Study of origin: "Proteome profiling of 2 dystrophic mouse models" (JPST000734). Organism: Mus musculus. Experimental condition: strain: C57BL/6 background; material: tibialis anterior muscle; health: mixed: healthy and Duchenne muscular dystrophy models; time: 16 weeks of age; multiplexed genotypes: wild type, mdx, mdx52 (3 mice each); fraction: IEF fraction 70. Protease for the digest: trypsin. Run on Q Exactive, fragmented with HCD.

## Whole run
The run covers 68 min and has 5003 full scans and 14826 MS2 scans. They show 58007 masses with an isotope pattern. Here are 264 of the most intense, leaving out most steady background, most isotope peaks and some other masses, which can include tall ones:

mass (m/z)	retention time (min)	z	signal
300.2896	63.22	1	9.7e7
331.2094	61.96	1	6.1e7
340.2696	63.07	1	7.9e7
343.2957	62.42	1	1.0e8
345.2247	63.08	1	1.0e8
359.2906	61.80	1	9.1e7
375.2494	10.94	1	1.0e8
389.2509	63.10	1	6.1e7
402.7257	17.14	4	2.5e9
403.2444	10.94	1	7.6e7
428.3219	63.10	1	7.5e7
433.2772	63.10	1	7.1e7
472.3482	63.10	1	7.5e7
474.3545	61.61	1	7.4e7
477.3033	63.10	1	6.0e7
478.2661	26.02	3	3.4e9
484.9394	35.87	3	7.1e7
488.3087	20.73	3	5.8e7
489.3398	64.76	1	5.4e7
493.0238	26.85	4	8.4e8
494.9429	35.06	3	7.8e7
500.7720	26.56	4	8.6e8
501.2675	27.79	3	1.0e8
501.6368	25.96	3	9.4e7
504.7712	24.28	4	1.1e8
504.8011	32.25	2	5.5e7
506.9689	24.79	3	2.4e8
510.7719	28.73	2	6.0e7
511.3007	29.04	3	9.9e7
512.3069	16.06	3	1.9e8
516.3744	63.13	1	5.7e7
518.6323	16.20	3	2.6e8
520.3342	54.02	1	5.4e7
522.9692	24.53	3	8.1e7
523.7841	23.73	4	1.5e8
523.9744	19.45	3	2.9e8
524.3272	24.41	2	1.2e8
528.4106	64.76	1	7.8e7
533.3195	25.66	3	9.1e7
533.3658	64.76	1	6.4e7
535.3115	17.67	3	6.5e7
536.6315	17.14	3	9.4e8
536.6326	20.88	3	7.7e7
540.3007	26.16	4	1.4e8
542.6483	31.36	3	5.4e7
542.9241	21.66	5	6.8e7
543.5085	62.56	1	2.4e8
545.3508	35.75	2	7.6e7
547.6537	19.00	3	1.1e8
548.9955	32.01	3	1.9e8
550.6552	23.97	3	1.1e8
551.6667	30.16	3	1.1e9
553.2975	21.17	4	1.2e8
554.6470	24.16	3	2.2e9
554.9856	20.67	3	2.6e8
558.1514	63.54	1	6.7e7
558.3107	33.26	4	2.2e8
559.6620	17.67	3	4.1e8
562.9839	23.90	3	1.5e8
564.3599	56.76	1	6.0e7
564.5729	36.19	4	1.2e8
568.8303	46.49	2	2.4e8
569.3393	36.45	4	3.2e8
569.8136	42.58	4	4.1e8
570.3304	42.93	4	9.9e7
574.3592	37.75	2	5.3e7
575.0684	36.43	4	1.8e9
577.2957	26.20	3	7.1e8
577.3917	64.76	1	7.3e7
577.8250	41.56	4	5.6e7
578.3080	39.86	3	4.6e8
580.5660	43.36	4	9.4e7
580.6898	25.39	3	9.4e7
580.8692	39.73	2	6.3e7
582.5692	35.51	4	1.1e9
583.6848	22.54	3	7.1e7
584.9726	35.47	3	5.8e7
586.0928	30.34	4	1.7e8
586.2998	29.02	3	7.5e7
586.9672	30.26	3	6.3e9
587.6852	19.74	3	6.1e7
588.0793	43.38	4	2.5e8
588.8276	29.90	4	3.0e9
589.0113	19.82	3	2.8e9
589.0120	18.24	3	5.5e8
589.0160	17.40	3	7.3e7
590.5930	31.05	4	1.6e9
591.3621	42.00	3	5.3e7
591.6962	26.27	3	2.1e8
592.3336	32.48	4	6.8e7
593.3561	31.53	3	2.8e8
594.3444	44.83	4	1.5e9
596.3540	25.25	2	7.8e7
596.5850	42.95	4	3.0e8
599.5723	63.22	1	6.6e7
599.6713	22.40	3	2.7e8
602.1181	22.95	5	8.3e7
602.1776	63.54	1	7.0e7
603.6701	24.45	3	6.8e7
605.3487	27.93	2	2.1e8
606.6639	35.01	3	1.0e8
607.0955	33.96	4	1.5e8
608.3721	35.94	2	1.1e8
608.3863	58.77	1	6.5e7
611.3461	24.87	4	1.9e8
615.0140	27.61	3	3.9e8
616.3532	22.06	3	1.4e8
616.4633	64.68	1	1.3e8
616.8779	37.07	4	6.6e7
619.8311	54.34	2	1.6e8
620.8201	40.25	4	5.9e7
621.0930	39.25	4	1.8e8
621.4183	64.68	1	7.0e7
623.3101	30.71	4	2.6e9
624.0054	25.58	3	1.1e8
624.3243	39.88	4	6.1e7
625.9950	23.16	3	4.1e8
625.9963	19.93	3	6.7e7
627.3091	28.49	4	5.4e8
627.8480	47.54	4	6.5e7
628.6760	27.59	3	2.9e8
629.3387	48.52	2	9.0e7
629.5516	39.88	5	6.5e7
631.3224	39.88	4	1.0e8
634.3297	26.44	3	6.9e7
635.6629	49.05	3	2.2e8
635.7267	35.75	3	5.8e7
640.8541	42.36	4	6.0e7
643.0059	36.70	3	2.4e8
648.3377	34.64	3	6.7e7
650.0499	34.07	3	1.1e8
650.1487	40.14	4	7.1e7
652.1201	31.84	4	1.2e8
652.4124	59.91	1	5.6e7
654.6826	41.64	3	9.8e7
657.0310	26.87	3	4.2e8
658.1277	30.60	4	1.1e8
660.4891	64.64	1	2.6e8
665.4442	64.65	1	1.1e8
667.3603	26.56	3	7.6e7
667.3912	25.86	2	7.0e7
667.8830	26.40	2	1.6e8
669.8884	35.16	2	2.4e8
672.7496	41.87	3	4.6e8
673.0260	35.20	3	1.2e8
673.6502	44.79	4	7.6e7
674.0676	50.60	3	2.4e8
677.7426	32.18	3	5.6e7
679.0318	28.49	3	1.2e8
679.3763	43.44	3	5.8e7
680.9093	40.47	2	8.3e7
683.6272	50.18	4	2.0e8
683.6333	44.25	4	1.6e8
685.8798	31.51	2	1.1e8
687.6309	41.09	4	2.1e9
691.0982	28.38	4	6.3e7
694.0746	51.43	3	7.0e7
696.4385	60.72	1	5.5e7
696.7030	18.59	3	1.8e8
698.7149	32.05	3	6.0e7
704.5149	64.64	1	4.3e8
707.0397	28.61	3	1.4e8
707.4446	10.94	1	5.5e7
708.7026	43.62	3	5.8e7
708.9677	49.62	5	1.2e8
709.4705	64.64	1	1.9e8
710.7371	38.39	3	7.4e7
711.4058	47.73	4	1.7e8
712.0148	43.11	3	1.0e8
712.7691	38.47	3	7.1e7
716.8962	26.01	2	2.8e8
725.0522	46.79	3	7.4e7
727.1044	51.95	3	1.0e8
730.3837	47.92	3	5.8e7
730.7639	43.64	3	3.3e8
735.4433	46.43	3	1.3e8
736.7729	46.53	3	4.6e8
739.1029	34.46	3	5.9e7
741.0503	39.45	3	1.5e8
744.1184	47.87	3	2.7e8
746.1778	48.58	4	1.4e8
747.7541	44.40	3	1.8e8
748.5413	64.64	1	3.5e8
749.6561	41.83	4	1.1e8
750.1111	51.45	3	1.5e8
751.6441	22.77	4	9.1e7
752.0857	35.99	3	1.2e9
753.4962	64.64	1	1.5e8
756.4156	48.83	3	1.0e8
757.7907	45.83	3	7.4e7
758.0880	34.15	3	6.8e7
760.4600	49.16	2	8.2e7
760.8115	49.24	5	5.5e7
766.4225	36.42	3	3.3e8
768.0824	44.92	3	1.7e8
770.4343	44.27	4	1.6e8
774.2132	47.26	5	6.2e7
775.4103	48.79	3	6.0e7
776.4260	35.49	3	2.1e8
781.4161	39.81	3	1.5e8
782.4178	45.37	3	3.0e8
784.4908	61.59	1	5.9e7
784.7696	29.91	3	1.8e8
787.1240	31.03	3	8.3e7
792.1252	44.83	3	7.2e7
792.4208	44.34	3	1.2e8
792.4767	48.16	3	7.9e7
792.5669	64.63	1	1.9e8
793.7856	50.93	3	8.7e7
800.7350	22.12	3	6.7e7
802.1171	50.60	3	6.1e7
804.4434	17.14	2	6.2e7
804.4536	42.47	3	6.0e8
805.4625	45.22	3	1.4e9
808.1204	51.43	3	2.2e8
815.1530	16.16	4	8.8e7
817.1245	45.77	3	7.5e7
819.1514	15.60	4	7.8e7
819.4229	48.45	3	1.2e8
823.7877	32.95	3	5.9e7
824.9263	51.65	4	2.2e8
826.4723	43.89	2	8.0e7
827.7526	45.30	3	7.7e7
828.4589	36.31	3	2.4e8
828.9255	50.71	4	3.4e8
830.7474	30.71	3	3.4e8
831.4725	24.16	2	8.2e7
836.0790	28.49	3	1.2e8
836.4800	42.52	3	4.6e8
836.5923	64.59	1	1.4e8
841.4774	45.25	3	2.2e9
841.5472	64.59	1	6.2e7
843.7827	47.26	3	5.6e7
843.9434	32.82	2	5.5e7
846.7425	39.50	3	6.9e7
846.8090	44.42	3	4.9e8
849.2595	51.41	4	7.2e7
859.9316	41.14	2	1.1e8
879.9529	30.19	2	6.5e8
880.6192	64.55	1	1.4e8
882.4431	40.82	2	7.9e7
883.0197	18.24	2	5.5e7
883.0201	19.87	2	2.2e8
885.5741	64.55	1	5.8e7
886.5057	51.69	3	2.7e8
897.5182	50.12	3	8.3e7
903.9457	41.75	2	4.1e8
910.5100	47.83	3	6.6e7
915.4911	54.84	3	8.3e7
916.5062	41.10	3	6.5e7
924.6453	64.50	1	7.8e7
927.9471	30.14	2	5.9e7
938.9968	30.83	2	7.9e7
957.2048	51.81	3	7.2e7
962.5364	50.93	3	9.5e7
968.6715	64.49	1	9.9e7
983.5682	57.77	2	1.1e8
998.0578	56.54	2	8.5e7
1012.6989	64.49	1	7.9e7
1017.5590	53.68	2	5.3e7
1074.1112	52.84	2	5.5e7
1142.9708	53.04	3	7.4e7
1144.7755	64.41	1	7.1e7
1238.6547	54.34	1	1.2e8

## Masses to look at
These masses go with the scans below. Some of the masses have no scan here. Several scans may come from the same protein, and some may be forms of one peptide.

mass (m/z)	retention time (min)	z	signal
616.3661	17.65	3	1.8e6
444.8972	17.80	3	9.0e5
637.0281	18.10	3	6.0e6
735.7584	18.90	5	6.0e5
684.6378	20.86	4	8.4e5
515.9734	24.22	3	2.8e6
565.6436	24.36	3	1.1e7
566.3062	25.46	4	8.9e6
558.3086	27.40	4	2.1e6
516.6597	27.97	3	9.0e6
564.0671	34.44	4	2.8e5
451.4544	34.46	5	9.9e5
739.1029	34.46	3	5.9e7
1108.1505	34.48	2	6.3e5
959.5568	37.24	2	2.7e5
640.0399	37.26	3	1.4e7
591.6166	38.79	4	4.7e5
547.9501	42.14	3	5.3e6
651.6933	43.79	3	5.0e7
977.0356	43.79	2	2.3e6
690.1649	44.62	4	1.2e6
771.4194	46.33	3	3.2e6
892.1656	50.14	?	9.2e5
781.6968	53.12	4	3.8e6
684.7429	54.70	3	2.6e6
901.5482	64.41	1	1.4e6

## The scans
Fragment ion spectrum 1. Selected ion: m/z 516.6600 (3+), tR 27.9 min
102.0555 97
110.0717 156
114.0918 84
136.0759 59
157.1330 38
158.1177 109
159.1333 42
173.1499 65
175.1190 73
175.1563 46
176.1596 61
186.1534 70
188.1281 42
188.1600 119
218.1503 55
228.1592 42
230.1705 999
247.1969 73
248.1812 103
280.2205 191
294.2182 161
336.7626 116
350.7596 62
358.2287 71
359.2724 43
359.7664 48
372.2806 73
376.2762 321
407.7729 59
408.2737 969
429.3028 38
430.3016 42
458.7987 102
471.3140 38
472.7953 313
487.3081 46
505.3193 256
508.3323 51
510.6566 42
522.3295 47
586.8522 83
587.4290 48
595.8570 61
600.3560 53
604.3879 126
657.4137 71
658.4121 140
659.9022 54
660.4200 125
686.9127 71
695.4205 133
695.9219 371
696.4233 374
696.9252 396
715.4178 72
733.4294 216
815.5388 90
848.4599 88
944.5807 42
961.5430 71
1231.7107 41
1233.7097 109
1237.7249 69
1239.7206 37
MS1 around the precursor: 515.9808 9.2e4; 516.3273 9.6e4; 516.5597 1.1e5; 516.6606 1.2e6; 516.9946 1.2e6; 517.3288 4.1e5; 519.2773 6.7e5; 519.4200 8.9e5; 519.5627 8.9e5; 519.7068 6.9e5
Candidate: (+229.16)-K(+229.16)LDEVEK(+229.16) (60%) / (+229.16)-K(+229.16)LDEEVK(+229.16) (15%)
Fragment matches (best match): 376.2762 y1, 505.3193 y2, 604.3879 y3, 733.4294 y4, 848.4599 y5, 961.5430 y6, 587.4290 b1, 294.2182 b1 2+, 350.7596 b2 2+, 815.5388 b3, 408.2737 b3 2+, 944.5807 b4, 472.7953 b4 2+, 522.3295 b5 2+, 586.8522 b6 2+, 487.3081 y2-H2O, 715.4178 y4-H2O, 510.6566 precursor-H2O 3+, 102.0555 immonium E, 230.1705 tag ion

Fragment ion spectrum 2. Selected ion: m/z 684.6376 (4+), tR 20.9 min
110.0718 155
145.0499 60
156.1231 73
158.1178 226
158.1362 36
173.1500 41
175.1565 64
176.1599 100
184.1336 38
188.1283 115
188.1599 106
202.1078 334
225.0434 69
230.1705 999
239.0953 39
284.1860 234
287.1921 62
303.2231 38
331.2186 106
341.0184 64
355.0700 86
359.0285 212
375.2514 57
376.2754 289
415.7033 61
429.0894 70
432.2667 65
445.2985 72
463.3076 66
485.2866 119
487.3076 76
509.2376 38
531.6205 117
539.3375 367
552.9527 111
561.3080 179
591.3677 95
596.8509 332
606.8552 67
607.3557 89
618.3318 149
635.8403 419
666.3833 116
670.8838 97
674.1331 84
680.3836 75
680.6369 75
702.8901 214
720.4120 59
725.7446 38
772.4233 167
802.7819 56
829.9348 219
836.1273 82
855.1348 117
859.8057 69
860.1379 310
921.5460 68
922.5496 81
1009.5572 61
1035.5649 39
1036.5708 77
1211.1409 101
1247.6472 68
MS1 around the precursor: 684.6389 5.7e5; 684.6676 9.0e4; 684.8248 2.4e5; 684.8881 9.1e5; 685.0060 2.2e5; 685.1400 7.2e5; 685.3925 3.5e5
Candidate: (+229.16)-TTEGPSATK(+229.16)PDDK(+229.16)EQSK(+229.16) (99%)
Fragment matches: 376.2754 y1, 463.3076 y2, 591.3677 y3, 720.4120 y4, 539.3375 y5 2+, 596.8509 y6 2+, 702.8901 y8 2+, 725.7446 y14 3+, 331.2186 b1, 432.2667 b2, 561.3080 b3, 618.3318 b4, 666.3833 b9 2+, 772.4233 b11 2+, 829.9348 b12 2+, 445.2985 y2-H2O, 303.2231 a1, 680.3836 precursor-NH3 4+, 230.1705 tag ion, 680.6369 precursor-NH3 4+ isotope

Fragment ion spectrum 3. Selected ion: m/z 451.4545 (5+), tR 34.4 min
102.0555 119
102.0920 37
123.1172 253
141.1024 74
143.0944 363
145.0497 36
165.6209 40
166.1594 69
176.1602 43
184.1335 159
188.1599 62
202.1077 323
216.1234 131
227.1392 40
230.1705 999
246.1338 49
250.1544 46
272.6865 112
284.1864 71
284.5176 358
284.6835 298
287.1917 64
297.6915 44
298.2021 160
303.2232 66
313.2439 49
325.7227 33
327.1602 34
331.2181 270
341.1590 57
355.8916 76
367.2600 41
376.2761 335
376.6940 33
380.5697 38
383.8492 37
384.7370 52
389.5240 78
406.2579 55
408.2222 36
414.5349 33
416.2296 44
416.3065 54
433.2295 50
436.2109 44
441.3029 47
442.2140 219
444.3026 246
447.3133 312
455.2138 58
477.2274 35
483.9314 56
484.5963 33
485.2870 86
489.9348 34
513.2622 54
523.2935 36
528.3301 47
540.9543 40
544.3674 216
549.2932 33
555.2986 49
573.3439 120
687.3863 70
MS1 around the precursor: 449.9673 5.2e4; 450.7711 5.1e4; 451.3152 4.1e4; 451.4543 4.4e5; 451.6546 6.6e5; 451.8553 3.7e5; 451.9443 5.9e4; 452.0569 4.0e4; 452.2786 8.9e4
Candidate: (+229.16)-TLENVEVNGEK(+229.16)PAK(+229.16) with a calcium ion in place of two protons (+37.947 Da); the site is not settled (90%)
Fragment matches: 376.2761 y1, 447.3133 y2, 544.3674 y3, 272.6865 y3 2+, 489.9348 y9 3+, 331.2181 b1, 444.3026 b2, 573.3439 b3, 687.3863 b4, 303.2232 a1, 416.3065 a2, 102.0555 immonium E, 230.1705 tag ion

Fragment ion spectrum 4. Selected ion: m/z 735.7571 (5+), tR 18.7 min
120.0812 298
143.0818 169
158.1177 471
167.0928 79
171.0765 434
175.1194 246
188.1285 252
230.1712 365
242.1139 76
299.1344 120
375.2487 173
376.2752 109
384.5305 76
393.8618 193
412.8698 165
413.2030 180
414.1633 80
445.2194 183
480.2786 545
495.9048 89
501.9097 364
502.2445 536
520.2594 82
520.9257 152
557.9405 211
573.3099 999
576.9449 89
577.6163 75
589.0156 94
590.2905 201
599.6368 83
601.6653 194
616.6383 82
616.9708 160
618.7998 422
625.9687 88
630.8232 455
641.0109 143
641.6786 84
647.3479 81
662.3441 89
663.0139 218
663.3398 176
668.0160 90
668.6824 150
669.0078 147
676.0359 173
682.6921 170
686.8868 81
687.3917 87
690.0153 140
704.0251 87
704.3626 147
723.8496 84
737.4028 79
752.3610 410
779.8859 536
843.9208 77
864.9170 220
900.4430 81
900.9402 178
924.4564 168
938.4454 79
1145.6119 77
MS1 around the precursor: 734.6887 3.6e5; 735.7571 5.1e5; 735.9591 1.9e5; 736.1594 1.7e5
Candidate: none found

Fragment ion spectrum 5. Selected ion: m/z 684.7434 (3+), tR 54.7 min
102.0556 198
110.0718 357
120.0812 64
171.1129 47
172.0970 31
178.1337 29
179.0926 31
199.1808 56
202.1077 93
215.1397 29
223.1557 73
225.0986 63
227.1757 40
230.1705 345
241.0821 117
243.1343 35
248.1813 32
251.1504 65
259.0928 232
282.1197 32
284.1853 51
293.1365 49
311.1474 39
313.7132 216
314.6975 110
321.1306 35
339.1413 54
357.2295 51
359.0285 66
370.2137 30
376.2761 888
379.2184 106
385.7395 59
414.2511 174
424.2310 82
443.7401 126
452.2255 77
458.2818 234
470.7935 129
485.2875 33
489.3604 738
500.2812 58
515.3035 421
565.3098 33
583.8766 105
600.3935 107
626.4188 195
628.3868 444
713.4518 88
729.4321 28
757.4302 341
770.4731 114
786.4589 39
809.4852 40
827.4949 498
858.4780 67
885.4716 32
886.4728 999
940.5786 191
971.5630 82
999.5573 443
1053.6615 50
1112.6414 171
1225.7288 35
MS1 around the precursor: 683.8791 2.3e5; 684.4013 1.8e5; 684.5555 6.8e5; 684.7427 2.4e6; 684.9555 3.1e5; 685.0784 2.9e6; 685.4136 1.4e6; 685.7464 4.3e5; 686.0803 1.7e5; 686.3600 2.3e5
Candidate: (+229.16)-K(+100.02)GLEELLIGGSHLK(+229.16) (90%)
Fragment matches: 376.2761 y1, 489.3604 y2, 626.4188 y3, 313.7132 y3 2+, 713.4518 y4, 357.2295 y4 2+, 770.4731 y5, 385.7395 y5 2+, 827.4949 y6, 414.2511 y6 2+, 940.5786 y7, 470.7935 y7 2+, 1053.6615 y8, 583.8766 y9 2+, 458.2818 b1, 515.3035 b2, 628.3868 b3, 314.6975 b3 2+, 757.4302 b4, 379.2184 b4 2+, 886.4728 b5, 443.7401 b5 2+, 999.5573 b6, 500.2812 b6 2+, 1112.6414 b7, 1225.7288 b8, 809.4852 y6-H2O, 370.2137 b4-H2O 2+, 600.3935 a3, 729.4321 a4, 858.4780 a5, 971.5630 a6, 171.1129 GL internal, 199.1808 LL-CO internal, 215.1397 LE-CO internal, 223.1557 HL-CO internal, 225.0986 SH internal, 227.1757 LL internal, 241.0821 EE-H2O internal, 243.1343 LE internal, 251.1504 HL internal, 259.0928 EE internal, 282.1197 GSH internal, 339.1413 GGSH internal, 102.0556 immonium E, 110.0718 immonium H, 230.1705 tag ion

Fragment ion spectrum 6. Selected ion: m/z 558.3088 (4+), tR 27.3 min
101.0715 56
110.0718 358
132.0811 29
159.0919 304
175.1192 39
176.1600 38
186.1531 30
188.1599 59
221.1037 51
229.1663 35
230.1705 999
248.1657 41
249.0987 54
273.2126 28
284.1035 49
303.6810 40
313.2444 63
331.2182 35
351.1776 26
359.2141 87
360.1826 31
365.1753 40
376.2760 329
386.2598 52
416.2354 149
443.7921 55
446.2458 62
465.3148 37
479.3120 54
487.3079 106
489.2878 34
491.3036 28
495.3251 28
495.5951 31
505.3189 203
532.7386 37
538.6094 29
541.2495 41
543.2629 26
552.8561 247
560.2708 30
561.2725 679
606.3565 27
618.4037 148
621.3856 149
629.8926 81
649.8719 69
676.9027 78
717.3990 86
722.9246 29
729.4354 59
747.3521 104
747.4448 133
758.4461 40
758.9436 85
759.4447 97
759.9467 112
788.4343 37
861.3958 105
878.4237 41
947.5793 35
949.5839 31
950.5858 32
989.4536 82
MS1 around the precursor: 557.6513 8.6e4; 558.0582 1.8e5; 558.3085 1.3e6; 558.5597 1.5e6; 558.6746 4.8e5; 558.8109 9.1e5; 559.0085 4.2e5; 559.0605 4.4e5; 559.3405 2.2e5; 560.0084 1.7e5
Candidate: (+229.16)-ESDWNQHK(+229.16)ELEK(+229.16) (99%)
Fragment matches: 376.2760 y1, 505.3189 y2, 618.4037 y3, 747.4448 y4, 552.8561 y5 2+, 621.3856 y6 2+, 359.2141 b1, 446.2458 b2, 561.2725 b3, 747.3521 b4, 861.3958 b5, 989.4536 b6, 487.3079 y2-H2O, 729.4354 y4-H2O, 676.9027 y7-NH3 2+, 543.2629 b3-H2O, 331.2182 a1, 495.3251 HK(+229.16) internal, 101.0715 immonium Q, 110.0718 immonium H, 159.0919 immonium W, 230.1705 tag ion

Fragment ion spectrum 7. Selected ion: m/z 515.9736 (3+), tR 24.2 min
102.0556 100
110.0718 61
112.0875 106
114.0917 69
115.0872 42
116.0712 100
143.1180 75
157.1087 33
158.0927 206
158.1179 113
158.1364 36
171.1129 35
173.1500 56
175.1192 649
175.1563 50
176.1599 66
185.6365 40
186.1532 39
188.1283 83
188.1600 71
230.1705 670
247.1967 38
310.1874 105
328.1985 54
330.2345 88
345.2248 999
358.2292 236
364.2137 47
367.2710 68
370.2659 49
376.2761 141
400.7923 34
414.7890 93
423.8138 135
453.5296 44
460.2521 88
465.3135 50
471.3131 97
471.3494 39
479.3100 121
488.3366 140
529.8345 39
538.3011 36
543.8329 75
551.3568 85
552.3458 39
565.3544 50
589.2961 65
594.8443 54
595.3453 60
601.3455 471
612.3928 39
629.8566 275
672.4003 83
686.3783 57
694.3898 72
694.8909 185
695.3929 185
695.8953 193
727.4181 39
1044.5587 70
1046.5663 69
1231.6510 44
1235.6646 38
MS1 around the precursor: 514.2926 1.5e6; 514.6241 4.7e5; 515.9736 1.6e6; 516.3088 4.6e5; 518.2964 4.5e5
Candidate: (+229.16)-QLK(+229.16)EEDGLR (99%)
Fragment matches: 175.1192 y1, 345.2248 y3, 460.2521 y4, 589.2961 y5, 538.3011 y7 2+, 594.8443 y8 2+, 358.2292 b1, 471.3131 b2, 414.7890 b3 2+, 479.3100 b4 2+, 543.8329 b5 2+, 601.3455 b6 2+, 629.8566 b7 2+, 157.1087 y1-H2O, 158.0927 y1-NH3, 328.1985 y3-NH3, 330.2345 a1, 143.1180 GL-CO internal, 171.1129 GL internal, 471.3494 LK(+229.16) internal, 102.0556 immonium E, 112.0875 immonium R-NH3, 230.1705 tag ion, 595.3453 y8 2+ isotope

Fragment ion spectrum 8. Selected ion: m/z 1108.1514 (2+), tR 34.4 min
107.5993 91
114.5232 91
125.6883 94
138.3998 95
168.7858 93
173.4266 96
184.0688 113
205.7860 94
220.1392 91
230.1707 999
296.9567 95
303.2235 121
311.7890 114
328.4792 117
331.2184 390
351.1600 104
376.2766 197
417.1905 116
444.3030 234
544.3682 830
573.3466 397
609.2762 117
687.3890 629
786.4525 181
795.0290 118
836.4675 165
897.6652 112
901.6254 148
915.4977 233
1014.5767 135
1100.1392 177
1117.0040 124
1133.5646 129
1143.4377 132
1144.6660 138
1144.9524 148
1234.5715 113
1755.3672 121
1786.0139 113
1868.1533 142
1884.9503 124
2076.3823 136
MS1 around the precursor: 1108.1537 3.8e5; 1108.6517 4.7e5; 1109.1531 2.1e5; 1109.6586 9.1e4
Against scan 3, this peptide measures about 37.95 Da lighter. Recurring here: that scan's b1, b2, b3, b4, y1 and y3.
Candidate: (+229.16)-TLENVEVNGEK(+229.16)PAK(+229.16) (99%)
Fragment matches: 376.2766 y1, 544.3682 y3, 901.6254 y4, 331.2184 b1, 444.3030 b2, 573.3466 b3, 687.3890 b4, 786.4525 b5, 915.4977 b6, 1014.5767 b7, 836.4675 b11 2+, 303.2235 a1, 230.1707 tag ion

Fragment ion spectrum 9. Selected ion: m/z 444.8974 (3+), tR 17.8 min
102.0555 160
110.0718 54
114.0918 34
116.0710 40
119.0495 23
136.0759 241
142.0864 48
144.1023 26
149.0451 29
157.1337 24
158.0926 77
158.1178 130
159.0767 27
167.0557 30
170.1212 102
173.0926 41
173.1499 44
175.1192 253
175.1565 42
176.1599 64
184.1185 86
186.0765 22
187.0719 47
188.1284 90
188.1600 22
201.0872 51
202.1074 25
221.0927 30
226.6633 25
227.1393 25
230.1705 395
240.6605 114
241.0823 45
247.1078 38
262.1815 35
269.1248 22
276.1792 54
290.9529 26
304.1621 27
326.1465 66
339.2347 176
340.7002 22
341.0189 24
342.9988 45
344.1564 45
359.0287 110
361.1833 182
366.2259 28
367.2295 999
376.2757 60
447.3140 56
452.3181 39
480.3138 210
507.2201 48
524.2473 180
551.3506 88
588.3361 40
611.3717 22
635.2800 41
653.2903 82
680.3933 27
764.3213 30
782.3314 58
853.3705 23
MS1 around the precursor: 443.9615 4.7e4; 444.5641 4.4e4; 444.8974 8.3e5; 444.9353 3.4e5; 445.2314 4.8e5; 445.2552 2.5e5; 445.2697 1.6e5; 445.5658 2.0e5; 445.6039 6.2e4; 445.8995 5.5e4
Candidate: (+229.16)-HLAEEYGER (99%)
Fragment matches: 175.1192 y1, 304.1621 y2, 361.1833 y3, 524.2473 y4, 653.2903 y5, 782.3314 y6, 853.3705 y7, 367.2295 b1, 184.1185 b1 2+, 480.3138 b2, 240.6605 b2 2+, 551.3506 b3, 276.1792 b3 2+, 680.3933 b4, 340.7002 b4 2+, 158.0926 y1-NH3, 344.1564 y3-NH3, 507.2201 y4-NH3, 635.2800 y5-H2O, 764.3213 y6-H2O, 339.2347 a1, 452.3181 a2, 159.0767 GE-CO internal, 173.0926 AE-CO internal, 187.0719 GE internal, 201.0872 AE internal, 221.0927 YG internal, 102.0555 immonium E, 110.0718 immonium H, 136.0759 immonium Y, 230.1705 tag ion

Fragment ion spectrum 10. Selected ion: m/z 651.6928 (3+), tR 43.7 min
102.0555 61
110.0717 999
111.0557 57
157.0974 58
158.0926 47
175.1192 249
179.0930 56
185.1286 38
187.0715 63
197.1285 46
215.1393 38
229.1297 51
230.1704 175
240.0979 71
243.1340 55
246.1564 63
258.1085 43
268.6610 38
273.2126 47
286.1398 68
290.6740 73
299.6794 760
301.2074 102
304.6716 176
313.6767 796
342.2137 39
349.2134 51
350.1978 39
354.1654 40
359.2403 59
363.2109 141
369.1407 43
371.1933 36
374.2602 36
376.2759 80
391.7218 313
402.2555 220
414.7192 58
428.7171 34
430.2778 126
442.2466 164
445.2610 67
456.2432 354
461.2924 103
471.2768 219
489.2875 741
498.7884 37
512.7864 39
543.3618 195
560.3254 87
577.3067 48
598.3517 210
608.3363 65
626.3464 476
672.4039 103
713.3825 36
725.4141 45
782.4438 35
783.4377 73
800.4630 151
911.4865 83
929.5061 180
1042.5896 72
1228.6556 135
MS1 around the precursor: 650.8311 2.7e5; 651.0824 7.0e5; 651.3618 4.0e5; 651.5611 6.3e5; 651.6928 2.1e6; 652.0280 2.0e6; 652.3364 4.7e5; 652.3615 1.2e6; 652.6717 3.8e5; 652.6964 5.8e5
Candidate: (+229.16)-ATSHVGEIEQELALAR (99%)
Fragment matches: 175.1192 y1, 246.1564 y2, 359.2403 y3, 430.2778 y4, 543.3618 y5, 672.4039 y6, 800.4630 y7, 929.5061 y8, 1042.5896 y9, 1228.6556 y11, 301.2074 b1, 402.2555 b2, 489.2875 b3, 626.3464 b4, 313.6767 b4 2+, 725.4141 b5, 363.2109 b5 2+, 782.4438 b6, 391.7218 b6 2+, 911.4865 b7, 456.2432 b7 2+, 512.7864 b8 2+, 577.3067 b9 2+, 158.0926 y1-NH3, 229.1297 y2-NH3, 342.2137 y3-NH3, 783.4377 y7-NH3, 471.2768 b3-H2O, 608.3363 b4-H2O, 304.6716 b4-H2O 2+, 273.2126 a1, 374.2602 a2, 461.2924 a3, 598.3517 a4, 157.0974 VG internal, 185.1286 LA internal, 187.0715 GE internal, 215.1393 EI-CO internal, 240.0979 EQ-H2O internal, 243.1340 EI internal, 258.1085 EQ internal, 286.1398 VGE internal, 371.1933 IEQ internal, 102.0555 immonium E, 110.0717 immonium H, 230.1704 tag ion

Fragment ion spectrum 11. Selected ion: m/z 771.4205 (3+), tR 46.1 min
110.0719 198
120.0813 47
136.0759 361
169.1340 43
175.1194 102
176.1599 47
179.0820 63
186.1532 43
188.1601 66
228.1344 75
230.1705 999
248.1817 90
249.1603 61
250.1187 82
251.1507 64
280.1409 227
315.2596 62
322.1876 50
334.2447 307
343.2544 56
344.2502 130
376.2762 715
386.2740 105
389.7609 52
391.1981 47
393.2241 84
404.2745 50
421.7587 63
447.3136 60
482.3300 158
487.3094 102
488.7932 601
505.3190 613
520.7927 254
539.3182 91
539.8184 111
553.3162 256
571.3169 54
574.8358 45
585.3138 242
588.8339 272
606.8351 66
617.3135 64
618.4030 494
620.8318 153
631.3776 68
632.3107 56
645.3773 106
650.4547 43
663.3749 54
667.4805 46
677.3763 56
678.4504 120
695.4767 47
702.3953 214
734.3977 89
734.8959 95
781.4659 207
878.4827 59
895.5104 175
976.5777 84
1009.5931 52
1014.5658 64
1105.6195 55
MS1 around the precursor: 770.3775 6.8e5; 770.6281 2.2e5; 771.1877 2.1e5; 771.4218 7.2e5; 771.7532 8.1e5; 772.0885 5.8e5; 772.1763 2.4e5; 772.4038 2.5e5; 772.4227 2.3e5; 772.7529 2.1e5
Candidate: (+229.16)-RLPVM(+15.99)M(+15.99)DEALNYLEK(+229.16) (99%)
Fragment matches: 376.2762 y1, 505.3190 y2, 618.4030 y3, 781.4659 y4, 895.5104 y5, 386.2740 b1, 695.4767 b4, 421.7587 b5 2+, 617.3135 b8 2+, 487.3094 y2-H2O, 878.4827 y5-NH3, 482.3300 b2-NH3, 678.4504 b4-NH3, 667.4805 a4, 391.1981 LNY internal, 136.0759 immonium Y, 230.1705 tag ion

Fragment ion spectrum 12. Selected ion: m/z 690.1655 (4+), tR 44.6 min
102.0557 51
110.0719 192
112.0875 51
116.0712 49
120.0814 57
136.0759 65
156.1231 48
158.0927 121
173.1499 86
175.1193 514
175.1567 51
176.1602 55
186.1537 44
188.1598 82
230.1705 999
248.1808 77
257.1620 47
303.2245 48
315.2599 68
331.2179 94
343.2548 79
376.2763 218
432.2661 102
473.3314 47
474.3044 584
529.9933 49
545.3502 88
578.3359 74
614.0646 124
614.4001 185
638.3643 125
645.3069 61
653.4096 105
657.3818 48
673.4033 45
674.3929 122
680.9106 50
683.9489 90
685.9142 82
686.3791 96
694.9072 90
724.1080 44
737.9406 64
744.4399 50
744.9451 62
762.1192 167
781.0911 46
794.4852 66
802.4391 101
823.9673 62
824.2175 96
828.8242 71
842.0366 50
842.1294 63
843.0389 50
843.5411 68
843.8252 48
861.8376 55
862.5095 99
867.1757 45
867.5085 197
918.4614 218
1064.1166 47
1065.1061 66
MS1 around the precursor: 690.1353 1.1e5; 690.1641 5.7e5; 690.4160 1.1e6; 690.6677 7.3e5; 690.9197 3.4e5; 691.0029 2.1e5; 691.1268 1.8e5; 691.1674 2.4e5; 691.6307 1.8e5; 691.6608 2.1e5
Candidate: (+229.16)-TTIEEDK(+229.16)IVLK(+229.16)NPDLSVR (99%)
Fragment matches: 175.1193 y1, 474.3044 y4, 686.3791 y6, 614.0646 y12 3+, 331.2179 b1, 432.2661 b2, 545.3502 b3, 674.3929 b4, 918.4614 b6, 638.3643 b7 2+, 694.9072 b8 2+, 744.4399 b9 2+, 653.4096 b11 3+, 762.1192 b14 3+, 828.8242 b16 3+, 158.0927 y1-NH3, 257.1620 y2-NH3, 303.2245 a1, 685.9142 precursor-NH3 4+, 102.0557 immonium E, 112.0875 immonium R-NH3, 230.1705 tag ion, 614.4001 y12 3+ isotope, 744.9451 b9 2+ isotope

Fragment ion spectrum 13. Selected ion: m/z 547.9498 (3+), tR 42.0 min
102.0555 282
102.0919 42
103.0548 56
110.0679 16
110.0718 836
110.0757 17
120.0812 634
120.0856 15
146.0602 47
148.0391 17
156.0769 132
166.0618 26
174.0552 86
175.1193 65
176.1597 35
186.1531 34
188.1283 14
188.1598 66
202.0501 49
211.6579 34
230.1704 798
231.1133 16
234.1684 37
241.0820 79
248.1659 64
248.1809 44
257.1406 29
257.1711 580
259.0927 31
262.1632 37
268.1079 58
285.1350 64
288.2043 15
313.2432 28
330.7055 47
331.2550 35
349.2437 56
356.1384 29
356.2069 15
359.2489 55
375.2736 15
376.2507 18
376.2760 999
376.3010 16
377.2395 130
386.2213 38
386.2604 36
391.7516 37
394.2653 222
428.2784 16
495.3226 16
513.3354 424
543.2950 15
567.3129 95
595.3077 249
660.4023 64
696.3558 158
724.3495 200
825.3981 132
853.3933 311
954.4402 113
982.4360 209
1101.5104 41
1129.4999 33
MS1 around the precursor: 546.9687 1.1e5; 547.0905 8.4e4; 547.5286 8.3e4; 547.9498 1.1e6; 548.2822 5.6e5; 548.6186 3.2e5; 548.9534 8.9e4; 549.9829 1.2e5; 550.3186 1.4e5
Candidate: (+229.16)-FW(+31.99)EEEFHK(+229.16) (90%)
Fragment matches: 376.2760 y1, 513.3354 y2, 257.1711 y2 2+, 660.4023 y3, 330.7055 y3 2+, 377.2395 b1, 595.3077 b2, 724.3495 b3, 853.3933 b4, 982.4360 b5, 1129.4999 b6, 359.2489 y1-NH3, 495.3226 y2-H2O, 386.2213 y4-H2O 2+, 349.2437 a1, 567.3129 a2, 696.3558 a3, 825.3981 a4, 954.4402 a5, 1101.5104 a6, 241.0820 EE-H2O internal, 257.1406 FH-CO internal, 259.0927 EE internal, 285.1350 FH internal, 102.0555 immonium E, 110.0718 immonium H, 120.0812 immonium F, 230.1704 tag ion

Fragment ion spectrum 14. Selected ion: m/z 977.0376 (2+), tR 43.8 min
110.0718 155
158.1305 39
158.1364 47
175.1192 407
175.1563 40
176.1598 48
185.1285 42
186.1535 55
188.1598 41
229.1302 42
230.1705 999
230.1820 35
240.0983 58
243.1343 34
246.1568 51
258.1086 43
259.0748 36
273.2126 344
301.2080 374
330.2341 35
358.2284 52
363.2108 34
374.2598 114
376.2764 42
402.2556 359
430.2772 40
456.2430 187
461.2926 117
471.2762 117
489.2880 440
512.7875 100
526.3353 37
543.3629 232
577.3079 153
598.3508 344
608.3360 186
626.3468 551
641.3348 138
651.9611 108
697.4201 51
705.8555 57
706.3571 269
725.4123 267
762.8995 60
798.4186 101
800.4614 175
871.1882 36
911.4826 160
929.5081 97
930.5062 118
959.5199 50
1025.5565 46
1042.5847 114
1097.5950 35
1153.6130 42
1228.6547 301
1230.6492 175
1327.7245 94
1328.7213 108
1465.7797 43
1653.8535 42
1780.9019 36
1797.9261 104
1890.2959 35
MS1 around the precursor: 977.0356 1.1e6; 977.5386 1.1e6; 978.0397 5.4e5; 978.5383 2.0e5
Same neutral mass as scan 10, in a different charge state and at about the same time. Recurring here: scan 10's y1, y2, y4, y5, y7, y8, y9 and y11.
Candidate: (+229.16)-ATSHVGEIEQELALAR (99%)
Fragment matches: 175.1192 y1, 246.1568 y2, 430.2772 y4, 543.3629 y5, 800.4614 y7, 929.5081 y8, 1042.5847 y9, 1228.6547 y11, 1327.7245 y12, 301.2080 b1, 402.2556 b2, 489.2880 b3, 626.3468 b4, 725.4123 b5, 911.4826 b7, 512.7875 b8 2+, 1153.6130 b9, 577.3079 b9 2+, 641.3348 b10 2+, 705.8555 b11 2+, 229.1302 y2-NH3, 526.3353 y5-NH3, 1025.5565 y9-NH3, 471.2762 b3-H2O, 608.3360 b4-H2O, 273.2126 a1, 374.2598 a2, 461.2926 a3, 598.3508 a4, 697.4201 a5, 185.1285 LA internal, 240.0983 EQ-H2O internal, 243.1343 EI internal, 258.1086 EQ internal, 110.0718 immonium H, 230.1705 tag ion, 1328.7213 y12 isotope

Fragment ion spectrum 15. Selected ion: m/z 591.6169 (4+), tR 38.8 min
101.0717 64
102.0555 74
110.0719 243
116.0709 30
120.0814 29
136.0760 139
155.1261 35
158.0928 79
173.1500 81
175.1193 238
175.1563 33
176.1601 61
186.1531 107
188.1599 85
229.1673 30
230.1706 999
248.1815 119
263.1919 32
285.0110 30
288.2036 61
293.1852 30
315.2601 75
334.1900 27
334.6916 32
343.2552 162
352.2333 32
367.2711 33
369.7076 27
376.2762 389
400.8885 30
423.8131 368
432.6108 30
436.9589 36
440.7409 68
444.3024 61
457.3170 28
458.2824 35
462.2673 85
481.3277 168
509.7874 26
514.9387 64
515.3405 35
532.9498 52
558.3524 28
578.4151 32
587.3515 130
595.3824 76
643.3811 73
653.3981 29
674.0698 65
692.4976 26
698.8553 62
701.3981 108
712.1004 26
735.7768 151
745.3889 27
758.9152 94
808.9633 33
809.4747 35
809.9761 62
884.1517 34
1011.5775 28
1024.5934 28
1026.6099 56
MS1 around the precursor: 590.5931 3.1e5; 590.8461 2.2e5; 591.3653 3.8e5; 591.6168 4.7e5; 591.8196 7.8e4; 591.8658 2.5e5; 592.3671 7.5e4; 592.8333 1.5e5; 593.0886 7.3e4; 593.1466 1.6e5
Candidate: (+229.16)-LTAEGK(+229.16)DIDDLK(+229.16)K(+229.16) as its M+1 isotope (99%)
Fragment matches: 376.2762 y1, 367.2711 y2 2+, 423.8131 y3 2+, 481.3277 y4 2+, 595.3824 y6 2+, 674.0698 y12 3+, 343.2552 b1, 444.3024 b2, 515.3405 b3, 701.3981 b5, 587.3515 b7 2+, 758.9152 b10 2+, 315.2601 a1, 102.0555 immonium E, 230.1706 tag ion

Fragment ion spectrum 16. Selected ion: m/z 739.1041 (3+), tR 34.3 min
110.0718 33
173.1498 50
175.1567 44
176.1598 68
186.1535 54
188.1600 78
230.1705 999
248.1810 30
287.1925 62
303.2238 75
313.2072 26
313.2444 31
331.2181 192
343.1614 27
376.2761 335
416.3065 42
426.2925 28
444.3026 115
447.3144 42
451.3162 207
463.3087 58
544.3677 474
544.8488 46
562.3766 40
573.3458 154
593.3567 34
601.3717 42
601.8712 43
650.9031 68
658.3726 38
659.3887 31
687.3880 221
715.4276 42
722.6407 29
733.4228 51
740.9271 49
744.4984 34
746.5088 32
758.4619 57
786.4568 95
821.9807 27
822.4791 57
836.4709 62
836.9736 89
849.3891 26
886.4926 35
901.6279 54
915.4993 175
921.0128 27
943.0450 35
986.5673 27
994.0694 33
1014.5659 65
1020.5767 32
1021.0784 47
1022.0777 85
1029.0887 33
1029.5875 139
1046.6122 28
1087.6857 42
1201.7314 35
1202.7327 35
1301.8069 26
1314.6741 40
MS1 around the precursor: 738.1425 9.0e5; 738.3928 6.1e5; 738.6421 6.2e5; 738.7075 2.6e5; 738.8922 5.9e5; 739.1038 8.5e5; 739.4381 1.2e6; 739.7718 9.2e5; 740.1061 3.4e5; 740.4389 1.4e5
The same neutral mass as scan 8, at another charge and at about the same time. Shared peaks include scan 8's b4, b5, b6, b7, b11 2+, y1, y3 and y4.
Candidate: (+229.16)-TLENVEVNGEK(+229.16)PAK(+229.16) (99%)
Fragment matches: 376.2761 y1, 447.3144 y2, 544.3677 y3, 901.6279 y4, 451.3162 y4 2+, 1087.6857 y6, 1201.7314 y7, 601.3717 y7 2+, 650.9031 y8 2+, 715.4276 y9 2+, 821.9807 y11 2+, 943.0450 y13 2+, 331.2181 b1, 444.3026 b2, 573.3458 b3, 687.3880 b4, 786.4568 b5, 915.4993 b6, 1014.5659 b7, 1314.6741 b10, 836.4709 b11 2+, 426.2925 b2-H2O, 303.2238 a1, 416.3065 a2, 659.3887 a4, 758.4619 a5, 986.5673 a7, 733.4228 precursor-NH3 3+, 343.1614 ENV internal, 658.3726 NGEK(+229.16) internal, 230.1705 tag ion, 601.8712 y7 2+ isotope, 836.9736 b11 2+ isotope, 1202.7327 y7 isotope

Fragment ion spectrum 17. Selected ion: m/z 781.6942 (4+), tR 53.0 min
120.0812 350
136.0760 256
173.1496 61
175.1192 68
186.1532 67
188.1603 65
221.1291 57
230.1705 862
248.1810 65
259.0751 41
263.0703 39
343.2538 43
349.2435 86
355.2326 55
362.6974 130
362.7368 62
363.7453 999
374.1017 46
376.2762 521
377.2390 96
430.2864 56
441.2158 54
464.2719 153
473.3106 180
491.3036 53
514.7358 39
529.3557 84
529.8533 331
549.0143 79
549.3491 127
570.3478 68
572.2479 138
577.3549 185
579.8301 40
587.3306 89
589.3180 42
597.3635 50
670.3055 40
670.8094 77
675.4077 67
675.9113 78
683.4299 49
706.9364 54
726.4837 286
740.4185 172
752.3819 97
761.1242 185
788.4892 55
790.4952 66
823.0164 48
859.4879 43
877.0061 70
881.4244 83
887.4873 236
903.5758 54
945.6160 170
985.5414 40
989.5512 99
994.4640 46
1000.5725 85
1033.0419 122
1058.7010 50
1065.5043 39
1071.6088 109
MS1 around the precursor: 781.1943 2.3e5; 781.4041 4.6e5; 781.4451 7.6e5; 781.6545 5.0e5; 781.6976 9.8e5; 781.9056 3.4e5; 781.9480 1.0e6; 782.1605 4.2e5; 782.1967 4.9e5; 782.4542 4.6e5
Candidate: (+229.16)-FSLYFLAYEDK(+229.16)NDIPK(+229.16)DK(+229.16) as its M+1 isotope (85%)
Fragment matches: 376.2762 y1, 491.3036 y2, 945.6160 y4, 473.3106 y4 2+, 1058.7010 y5, 529.8533 y5 2+, 823.0164 y8 2+, 549.0143 y8 3+, 377.2390 b1, 464.2719 b2, 577.3549 b3, 740.4185 b4, 887.4873 b5, 1000.5725 b6, 1071.6088 b7, 1033.0419 b13 2+, 349.2435 a1, 859.4879 a5, 570.3478 PK(+229.16)D internal, 683.4299 DIPK(+229.16) internal, 120.0812 immonium F, 136.0760 immonium Y, 230.1705 tag ion, 549.3491 y8 3+ isotope

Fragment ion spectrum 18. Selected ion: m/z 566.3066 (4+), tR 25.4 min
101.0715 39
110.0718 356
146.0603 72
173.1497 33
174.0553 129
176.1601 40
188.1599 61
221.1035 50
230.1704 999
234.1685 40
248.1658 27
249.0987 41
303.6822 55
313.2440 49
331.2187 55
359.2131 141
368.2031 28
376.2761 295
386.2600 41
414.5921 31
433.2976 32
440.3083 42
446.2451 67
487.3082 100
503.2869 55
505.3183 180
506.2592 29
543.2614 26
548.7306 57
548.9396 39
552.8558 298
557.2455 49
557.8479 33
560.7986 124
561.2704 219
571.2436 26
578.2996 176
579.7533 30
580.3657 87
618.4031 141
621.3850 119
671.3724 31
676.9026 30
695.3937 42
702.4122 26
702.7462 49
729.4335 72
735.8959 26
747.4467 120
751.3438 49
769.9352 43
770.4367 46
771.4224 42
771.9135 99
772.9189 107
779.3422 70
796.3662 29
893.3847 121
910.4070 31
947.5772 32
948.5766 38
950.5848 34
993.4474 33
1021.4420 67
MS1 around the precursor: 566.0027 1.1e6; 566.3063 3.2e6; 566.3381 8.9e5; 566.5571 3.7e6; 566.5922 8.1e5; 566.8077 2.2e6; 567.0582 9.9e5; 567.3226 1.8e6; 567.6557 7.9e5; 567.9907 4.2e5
Compared with scan 6, this peptide measures about 31.99 Da heavier. The peaks in common include scan 6's b2, b3, y1, y2, y3, y4, y5 2+ and y6 2+. Moved by the same mass: that scan's b4 to 779.3422, b5 to 893.3847, b6 to 1021.4420.
Candidate: (+229.16)-ESDW(+31.99)NQHK(+229.16)ELEK(+229.16) (90%)
Fragment matches: 376.2761 y1, 505.3183 y2, 618.4031 y3, 747.4467 y4, 552.8558 y5 2+, 621.3850 y6 2+, 414.5921 y6 3+, 359.2131 b1, 446.2451 b2, 561.2704 b3, 779.3422 b4, 893.3847 b5, 1021.4420 b6, 579.7533 b7 2+, 548.9396 b9 3+, 487.3082 y2-H2O, 729.4335 y4-H2O, 676.9026 y7-NH3 2+, 543.2614 b3-H2O, 571.2436 b7-NH3 2+, 331.2187 a1, 751.3438 a4, 993.4474 a6, 101.0715 immonium Q, 110.0718 immonium H, 230.1704 tag ion

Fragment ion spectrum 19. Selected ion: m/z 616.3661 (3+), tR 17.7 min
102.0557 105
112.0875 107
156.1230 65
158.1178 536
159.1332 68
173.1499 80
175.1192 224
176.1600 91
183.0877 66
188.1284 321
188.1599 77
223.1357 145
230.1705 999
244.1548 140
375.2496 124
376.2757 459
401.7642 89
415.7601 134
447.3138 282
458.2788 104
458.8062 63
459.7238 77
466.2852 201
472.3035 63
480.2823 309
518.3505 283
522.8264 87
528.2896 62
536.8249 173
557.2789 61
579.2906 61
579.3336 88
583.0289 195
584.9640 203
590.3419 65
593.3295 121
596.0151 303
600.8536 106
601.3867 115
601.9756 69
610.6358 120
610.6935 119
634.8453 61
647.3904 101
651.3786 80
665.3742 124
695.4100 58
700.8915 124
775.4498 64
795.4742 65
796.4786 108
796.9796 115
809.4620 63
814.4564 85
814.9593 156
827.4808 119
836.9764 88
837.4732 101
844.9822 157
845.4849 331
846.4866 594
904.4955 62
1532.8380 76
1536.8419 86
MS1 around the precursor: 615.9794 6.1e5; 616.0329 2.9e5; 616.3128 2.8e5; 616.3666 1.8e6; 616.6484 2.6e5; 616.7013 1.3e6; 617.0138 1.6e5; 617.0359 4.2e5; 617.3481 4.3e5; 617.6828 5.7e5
Candidate: (+229.16)-K(+100.02)K(+229.16)QEQEAAK(+229.16) (90%)
Fragment matches: 376.2757 y1, 447.3138 y2, 518.3505 y3, 647.3904 y4, 775.4498 y5, 904.4955 y6, 695.4100 y8 2+, 458.2788 b1, 472.3035 b3 2+, 536.8249 b4 2+, 600.8536 b5 2+, 665.3742 b6 2+, 700.8915 b7 2+, 610.6935 precursor-NH3 3+, 102.0557 immonium E, 230.1705 tag ion

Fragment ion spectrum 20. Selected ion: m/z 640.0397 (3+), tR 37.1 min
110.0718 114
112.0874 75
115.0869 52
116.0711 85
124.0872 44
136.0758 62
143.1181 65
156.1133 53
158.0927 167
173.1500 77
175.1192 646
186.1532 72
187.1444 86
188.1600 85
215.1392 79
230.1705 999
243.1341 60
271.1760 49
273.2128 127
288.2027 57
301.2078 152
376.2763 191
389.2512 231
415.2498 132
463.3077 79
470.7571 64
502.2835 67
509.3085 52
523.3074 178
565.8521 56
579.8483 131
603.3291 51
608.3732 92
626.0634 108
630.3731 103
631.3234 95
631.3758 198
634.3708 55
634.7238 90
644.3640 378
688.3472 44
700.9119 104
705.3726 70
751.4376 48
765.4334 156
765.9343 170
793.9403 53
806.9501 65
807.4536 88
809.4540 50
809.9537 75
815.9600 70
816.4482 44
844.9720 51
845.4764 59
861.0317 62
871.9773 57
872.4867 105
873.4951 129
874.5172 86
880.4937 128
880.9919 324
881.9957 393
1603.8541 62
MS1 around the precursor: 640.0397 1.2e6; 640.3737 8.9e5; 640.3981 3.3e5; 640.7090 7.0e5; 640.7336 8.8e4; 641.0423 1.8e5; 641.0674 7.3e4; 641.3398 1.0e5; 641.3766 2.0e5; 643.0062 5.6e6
Candidate: (+229.16)-ANSEGK(+229.16)LELETLR (99%)
Fragment matches: 175.1192 y1, 288.2027 y2, 389.2512 y3, 631.3758 y5, 873.4951 y7, 809.4540 y12 2+, 301.2078 b1, 415.2498 b2, 502.2835 b3, 631.3234 b4, 688.3472 b5, 523.3074 b6 2+, 579.8483 b7 2+, 644.3640 b8 2+, 700.9119 b9 2+, 765.4334 b10 2+, 815.9600 b11 2+, 158.0927 y1-NH3, 271.1760 y2-NH3, 806.9501 b11-H2O 2+, 807.4536 b11-NH3 2+, 273.2128 a1, 603.3291 a4, 634.3708 precursor-NH3 3+, 187.1444 TL-CO internal, 215.1392 TL internal, 243.1341 LE internal, 112.0874 immonium R-NH3, 230.1705 tag ion, 765.9343 b10 2+ isotope, 809.9537 y12 2+ isotope

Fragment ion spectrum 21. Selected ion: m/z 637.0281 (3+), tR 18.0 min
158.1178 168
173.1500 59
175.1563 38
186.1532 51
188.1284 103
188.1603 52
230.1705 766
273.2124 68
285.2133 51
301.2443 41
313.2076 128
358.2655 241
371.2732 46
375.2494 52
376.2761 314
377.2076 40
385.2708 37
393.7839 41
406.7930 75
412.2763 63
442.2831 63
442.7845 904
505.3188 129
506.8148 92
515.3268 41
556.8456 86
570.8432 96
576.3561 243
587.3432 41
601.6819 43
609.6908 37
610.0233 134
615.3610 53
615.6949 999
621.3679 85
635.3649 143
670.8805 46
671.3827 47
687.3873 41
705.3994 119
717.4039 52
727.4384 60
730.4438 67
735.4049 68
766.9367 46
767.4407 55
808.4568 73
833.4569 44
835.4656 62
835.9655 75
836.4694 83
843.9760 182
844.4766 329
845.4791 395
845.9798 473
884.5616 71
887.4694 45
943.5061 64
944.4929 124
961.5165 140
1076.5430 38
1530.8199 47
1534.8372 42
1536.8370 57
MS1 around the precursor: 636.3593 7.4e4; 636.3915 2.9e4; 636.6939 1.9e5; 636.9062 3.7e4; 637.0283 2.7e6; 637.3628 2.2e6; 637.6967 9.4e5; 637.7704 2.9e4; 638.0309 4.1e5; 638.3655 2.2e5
Candidate: (+229.16)-M(+15.99)VK(+229.16)DQQEAEK(+229.16) (99%)
Fragment matches: 376.2761 y1, 505.3188 y2, 576.3561 y3, 705.3994 y4, 833.4569 y5, 961.5165 y6, 1076.5430 y7, 717.4039 y8 2+, 766.9367 y9 2+, 377.2076 b1, 358.2655 y1-H2O, 687.3873 y4-H2O, 943.5061 y6-H2O, 944.4929 y6-NH3, 412.2763 b2-CH4SO, 884.5616 b4-CH4SO, 615.6949 precursor-CH4SO 3+, 230.1705 tag ion, 767.4407 y9 2+ isotope

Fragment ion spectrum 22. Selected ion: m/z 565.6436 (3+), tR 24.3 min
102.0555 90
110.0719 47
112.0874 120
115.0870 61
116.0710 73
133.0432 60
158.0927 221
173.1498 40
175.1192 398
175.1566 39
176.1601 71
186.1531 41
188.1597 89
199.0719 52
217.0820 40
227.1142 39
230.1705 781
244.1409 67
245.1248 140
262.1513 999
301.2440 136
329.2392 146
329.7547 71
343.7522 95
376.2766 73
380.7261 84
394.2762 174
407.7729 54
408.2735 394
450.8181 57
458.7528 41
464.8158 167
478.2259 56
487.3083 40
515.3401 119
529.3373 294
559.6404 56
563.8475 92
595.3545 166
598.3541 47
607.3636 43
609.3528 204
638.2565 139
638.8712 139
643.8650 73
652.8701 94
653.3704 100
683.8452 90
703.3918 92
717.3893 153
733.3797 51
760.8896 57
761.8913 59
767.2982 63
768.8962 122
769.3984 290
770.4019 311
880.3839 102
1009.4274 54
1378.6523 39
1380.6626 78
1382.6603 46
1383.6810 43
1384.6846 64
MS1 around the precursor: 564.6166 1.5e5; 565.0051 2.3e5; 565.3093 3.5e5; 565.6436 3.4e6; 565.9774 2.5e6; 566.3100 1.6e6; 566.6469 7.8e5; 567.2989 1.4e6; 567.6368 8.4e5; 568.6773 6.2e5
Candidate: (+229.16)-VK(+229.16)ELEC(+57.02)SESR (99%)
Fragment matches: 175.1192 y1, 262.1513 y2, 478.2259 y4, 638.2565 y5, 767.2982 y6, 880.3839 y7, 1009.4274 y8, 683.8452 y9 2+, 329.2392 b1, 343.7522 b2 2+, 408.2735 b3 2+, 464.8158 b4 2+, 529.3373 b5 2+, 609.3528 b6 2+, 652.8701 b7 2+, 717.3893 b8 2+, 158.0927 y1-NH3, 244.1409 y2-H2O, 245.1248 y2-NH3, 643.8650 b7-H2O 2+, 301.2440 a1, 559.6404 precursor-H2O 3+, 199.0719 SE-H2O internal, 217.0820 SE internal, 487.3083 K(+229.16)E internal, 102.0555 immonium E, 112.0874 immonium R-NH3, 133.0432 immonium C(cam), 230.1705 tag ion, 653.3704 b7 2+ isotope

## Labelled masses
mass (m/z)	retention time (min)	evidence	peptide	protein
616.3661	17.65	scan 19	(+229.16)-K(+100.02)K(+229.16)QEQEAAK(+229.16)	Cars1
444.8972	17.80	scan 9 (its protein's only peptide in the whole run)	(+229.16)-HLAEEYGER	Wdr44 (rests on one peptide)
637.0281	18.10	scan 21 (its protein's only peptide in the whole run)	(+229.16)-M(+15.99)VK(+229.16)DQQEAEK(+229.16)	Dync1h1 (rests on one peptide)
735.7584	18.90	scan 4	unlabelled	-
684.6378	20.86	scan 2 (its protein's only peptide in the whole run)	(+229.16)-TTEGPSATK(+229.16)PDDK(+229.16)EQSK(+229.16)	Map6 (rests on one peptide)
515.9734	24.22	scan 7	(+229.16)-QLK(+229.16)EEDGLR	Vapb
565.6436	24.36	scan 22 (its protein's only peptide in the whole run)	(+229.16)-VK(+229.16)ELEC(+57.02)SESR	Filip1 (rests on one peptide)
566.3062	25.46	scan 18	(+229.16)-ESDW(+31.99)NQHK(+229.16)ELEK(+229.16)	Bin1
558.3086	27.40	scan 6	(+229.16)-ESDWNQHK(+229.16)ELEK(+229.16)	Bin1
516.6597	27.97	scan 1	(+229.16)-K(+229.16)LDEVEK(+229.16) (uncertain)	-
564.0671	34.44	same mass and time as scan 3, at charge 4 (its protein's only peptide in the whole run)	(+229.16)-TLENVEVNGEK(+229.16)PAK(+229.16) with a calcium ion in place of two protons (+37.947 Da) (unlocalised)	Ppid (rests on one peptide)
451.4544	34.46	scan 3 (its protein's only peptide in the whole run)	(+229.16)-TLENVEVNGEK(+229.16)PAK(+229.16), carrying a calcium ion in place of two protons (+37.947 Da) at an undetermined site	Ppid (rests on one peptide)
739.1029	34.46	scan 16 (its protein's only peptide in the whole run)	(+229.16)-TLENVEVNGEK(+229.16)PAK(+229.16)	Ppid (rests on one peptide)
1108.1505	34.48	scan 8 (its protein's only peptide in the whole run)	(+229.16)-TLENVEVNGEK(+229.16)PAK(+229.16)	Ppid (rests on one peptide)
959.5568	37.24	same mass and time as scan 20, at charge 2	(+229.16)-ANSEGK(+229.16)LELETLR	Clip1
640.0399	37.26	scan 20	(+229.16)-ANSEGK(+229.16)LELETLR	Clip1
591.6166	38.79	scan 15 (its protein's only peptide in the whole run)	(+229.16)-LTAEGK(+229.16)DIDDLK(+229.16)K(+229.16) as its M+1 isotope	Lsmem1 (rests on one peptide)
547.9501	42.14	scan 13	(+229.16)-FW(+31.99)EEEFHK(+229.16)	Cars1
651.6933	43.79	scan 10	(+229.16)-ATSHVGEIEQELALAR	Clip1
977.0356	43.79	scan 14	(+229.16)-ATSHVGEIEQELALAR	Clip1
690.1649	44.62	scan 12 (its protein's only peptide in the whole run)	(+229.16)-TTIEEDK(+229.16)IVLK(+229.16)NPDLSVR	Setd3 (rests on one peptide)
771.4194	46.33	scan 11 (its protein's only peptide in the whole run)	(+229.16)-RLPVM(+15.99)M(+15.99)DEALNYLEK(+229.16)	Alg5 (rests on one peptide)
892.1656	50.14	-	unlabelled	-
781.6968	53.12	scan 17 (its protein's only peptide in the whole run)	(+229.16)-FSLYFLAYEDK(+229.16)NDIPK(+229.16)DK(+229.16) as its M+1 isotope	Glo1 (rests on one peptide)
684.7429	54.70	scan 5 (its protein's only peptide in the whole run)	(+229.16)-K(+100.02)GLEELLIGGSHLK(+229.16)	Col6a1 (rests on one peptide)
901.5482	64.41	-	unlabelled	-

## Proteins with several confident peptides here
- Scans 10, 14 and 20: 2 peptides of CAP-Gly domain-containing linker protein 1 (Clip1, Q922J3). These scans cover residues 380-395 and 735-747 of its 1391 residues.
- Scans 13 and 19: 2 peptides of Cysteine--tRNA ligase, cytoplasmic (Cars1, Q9ER72). These scans cover residues 301-308 and 754-762 of its 831 residues.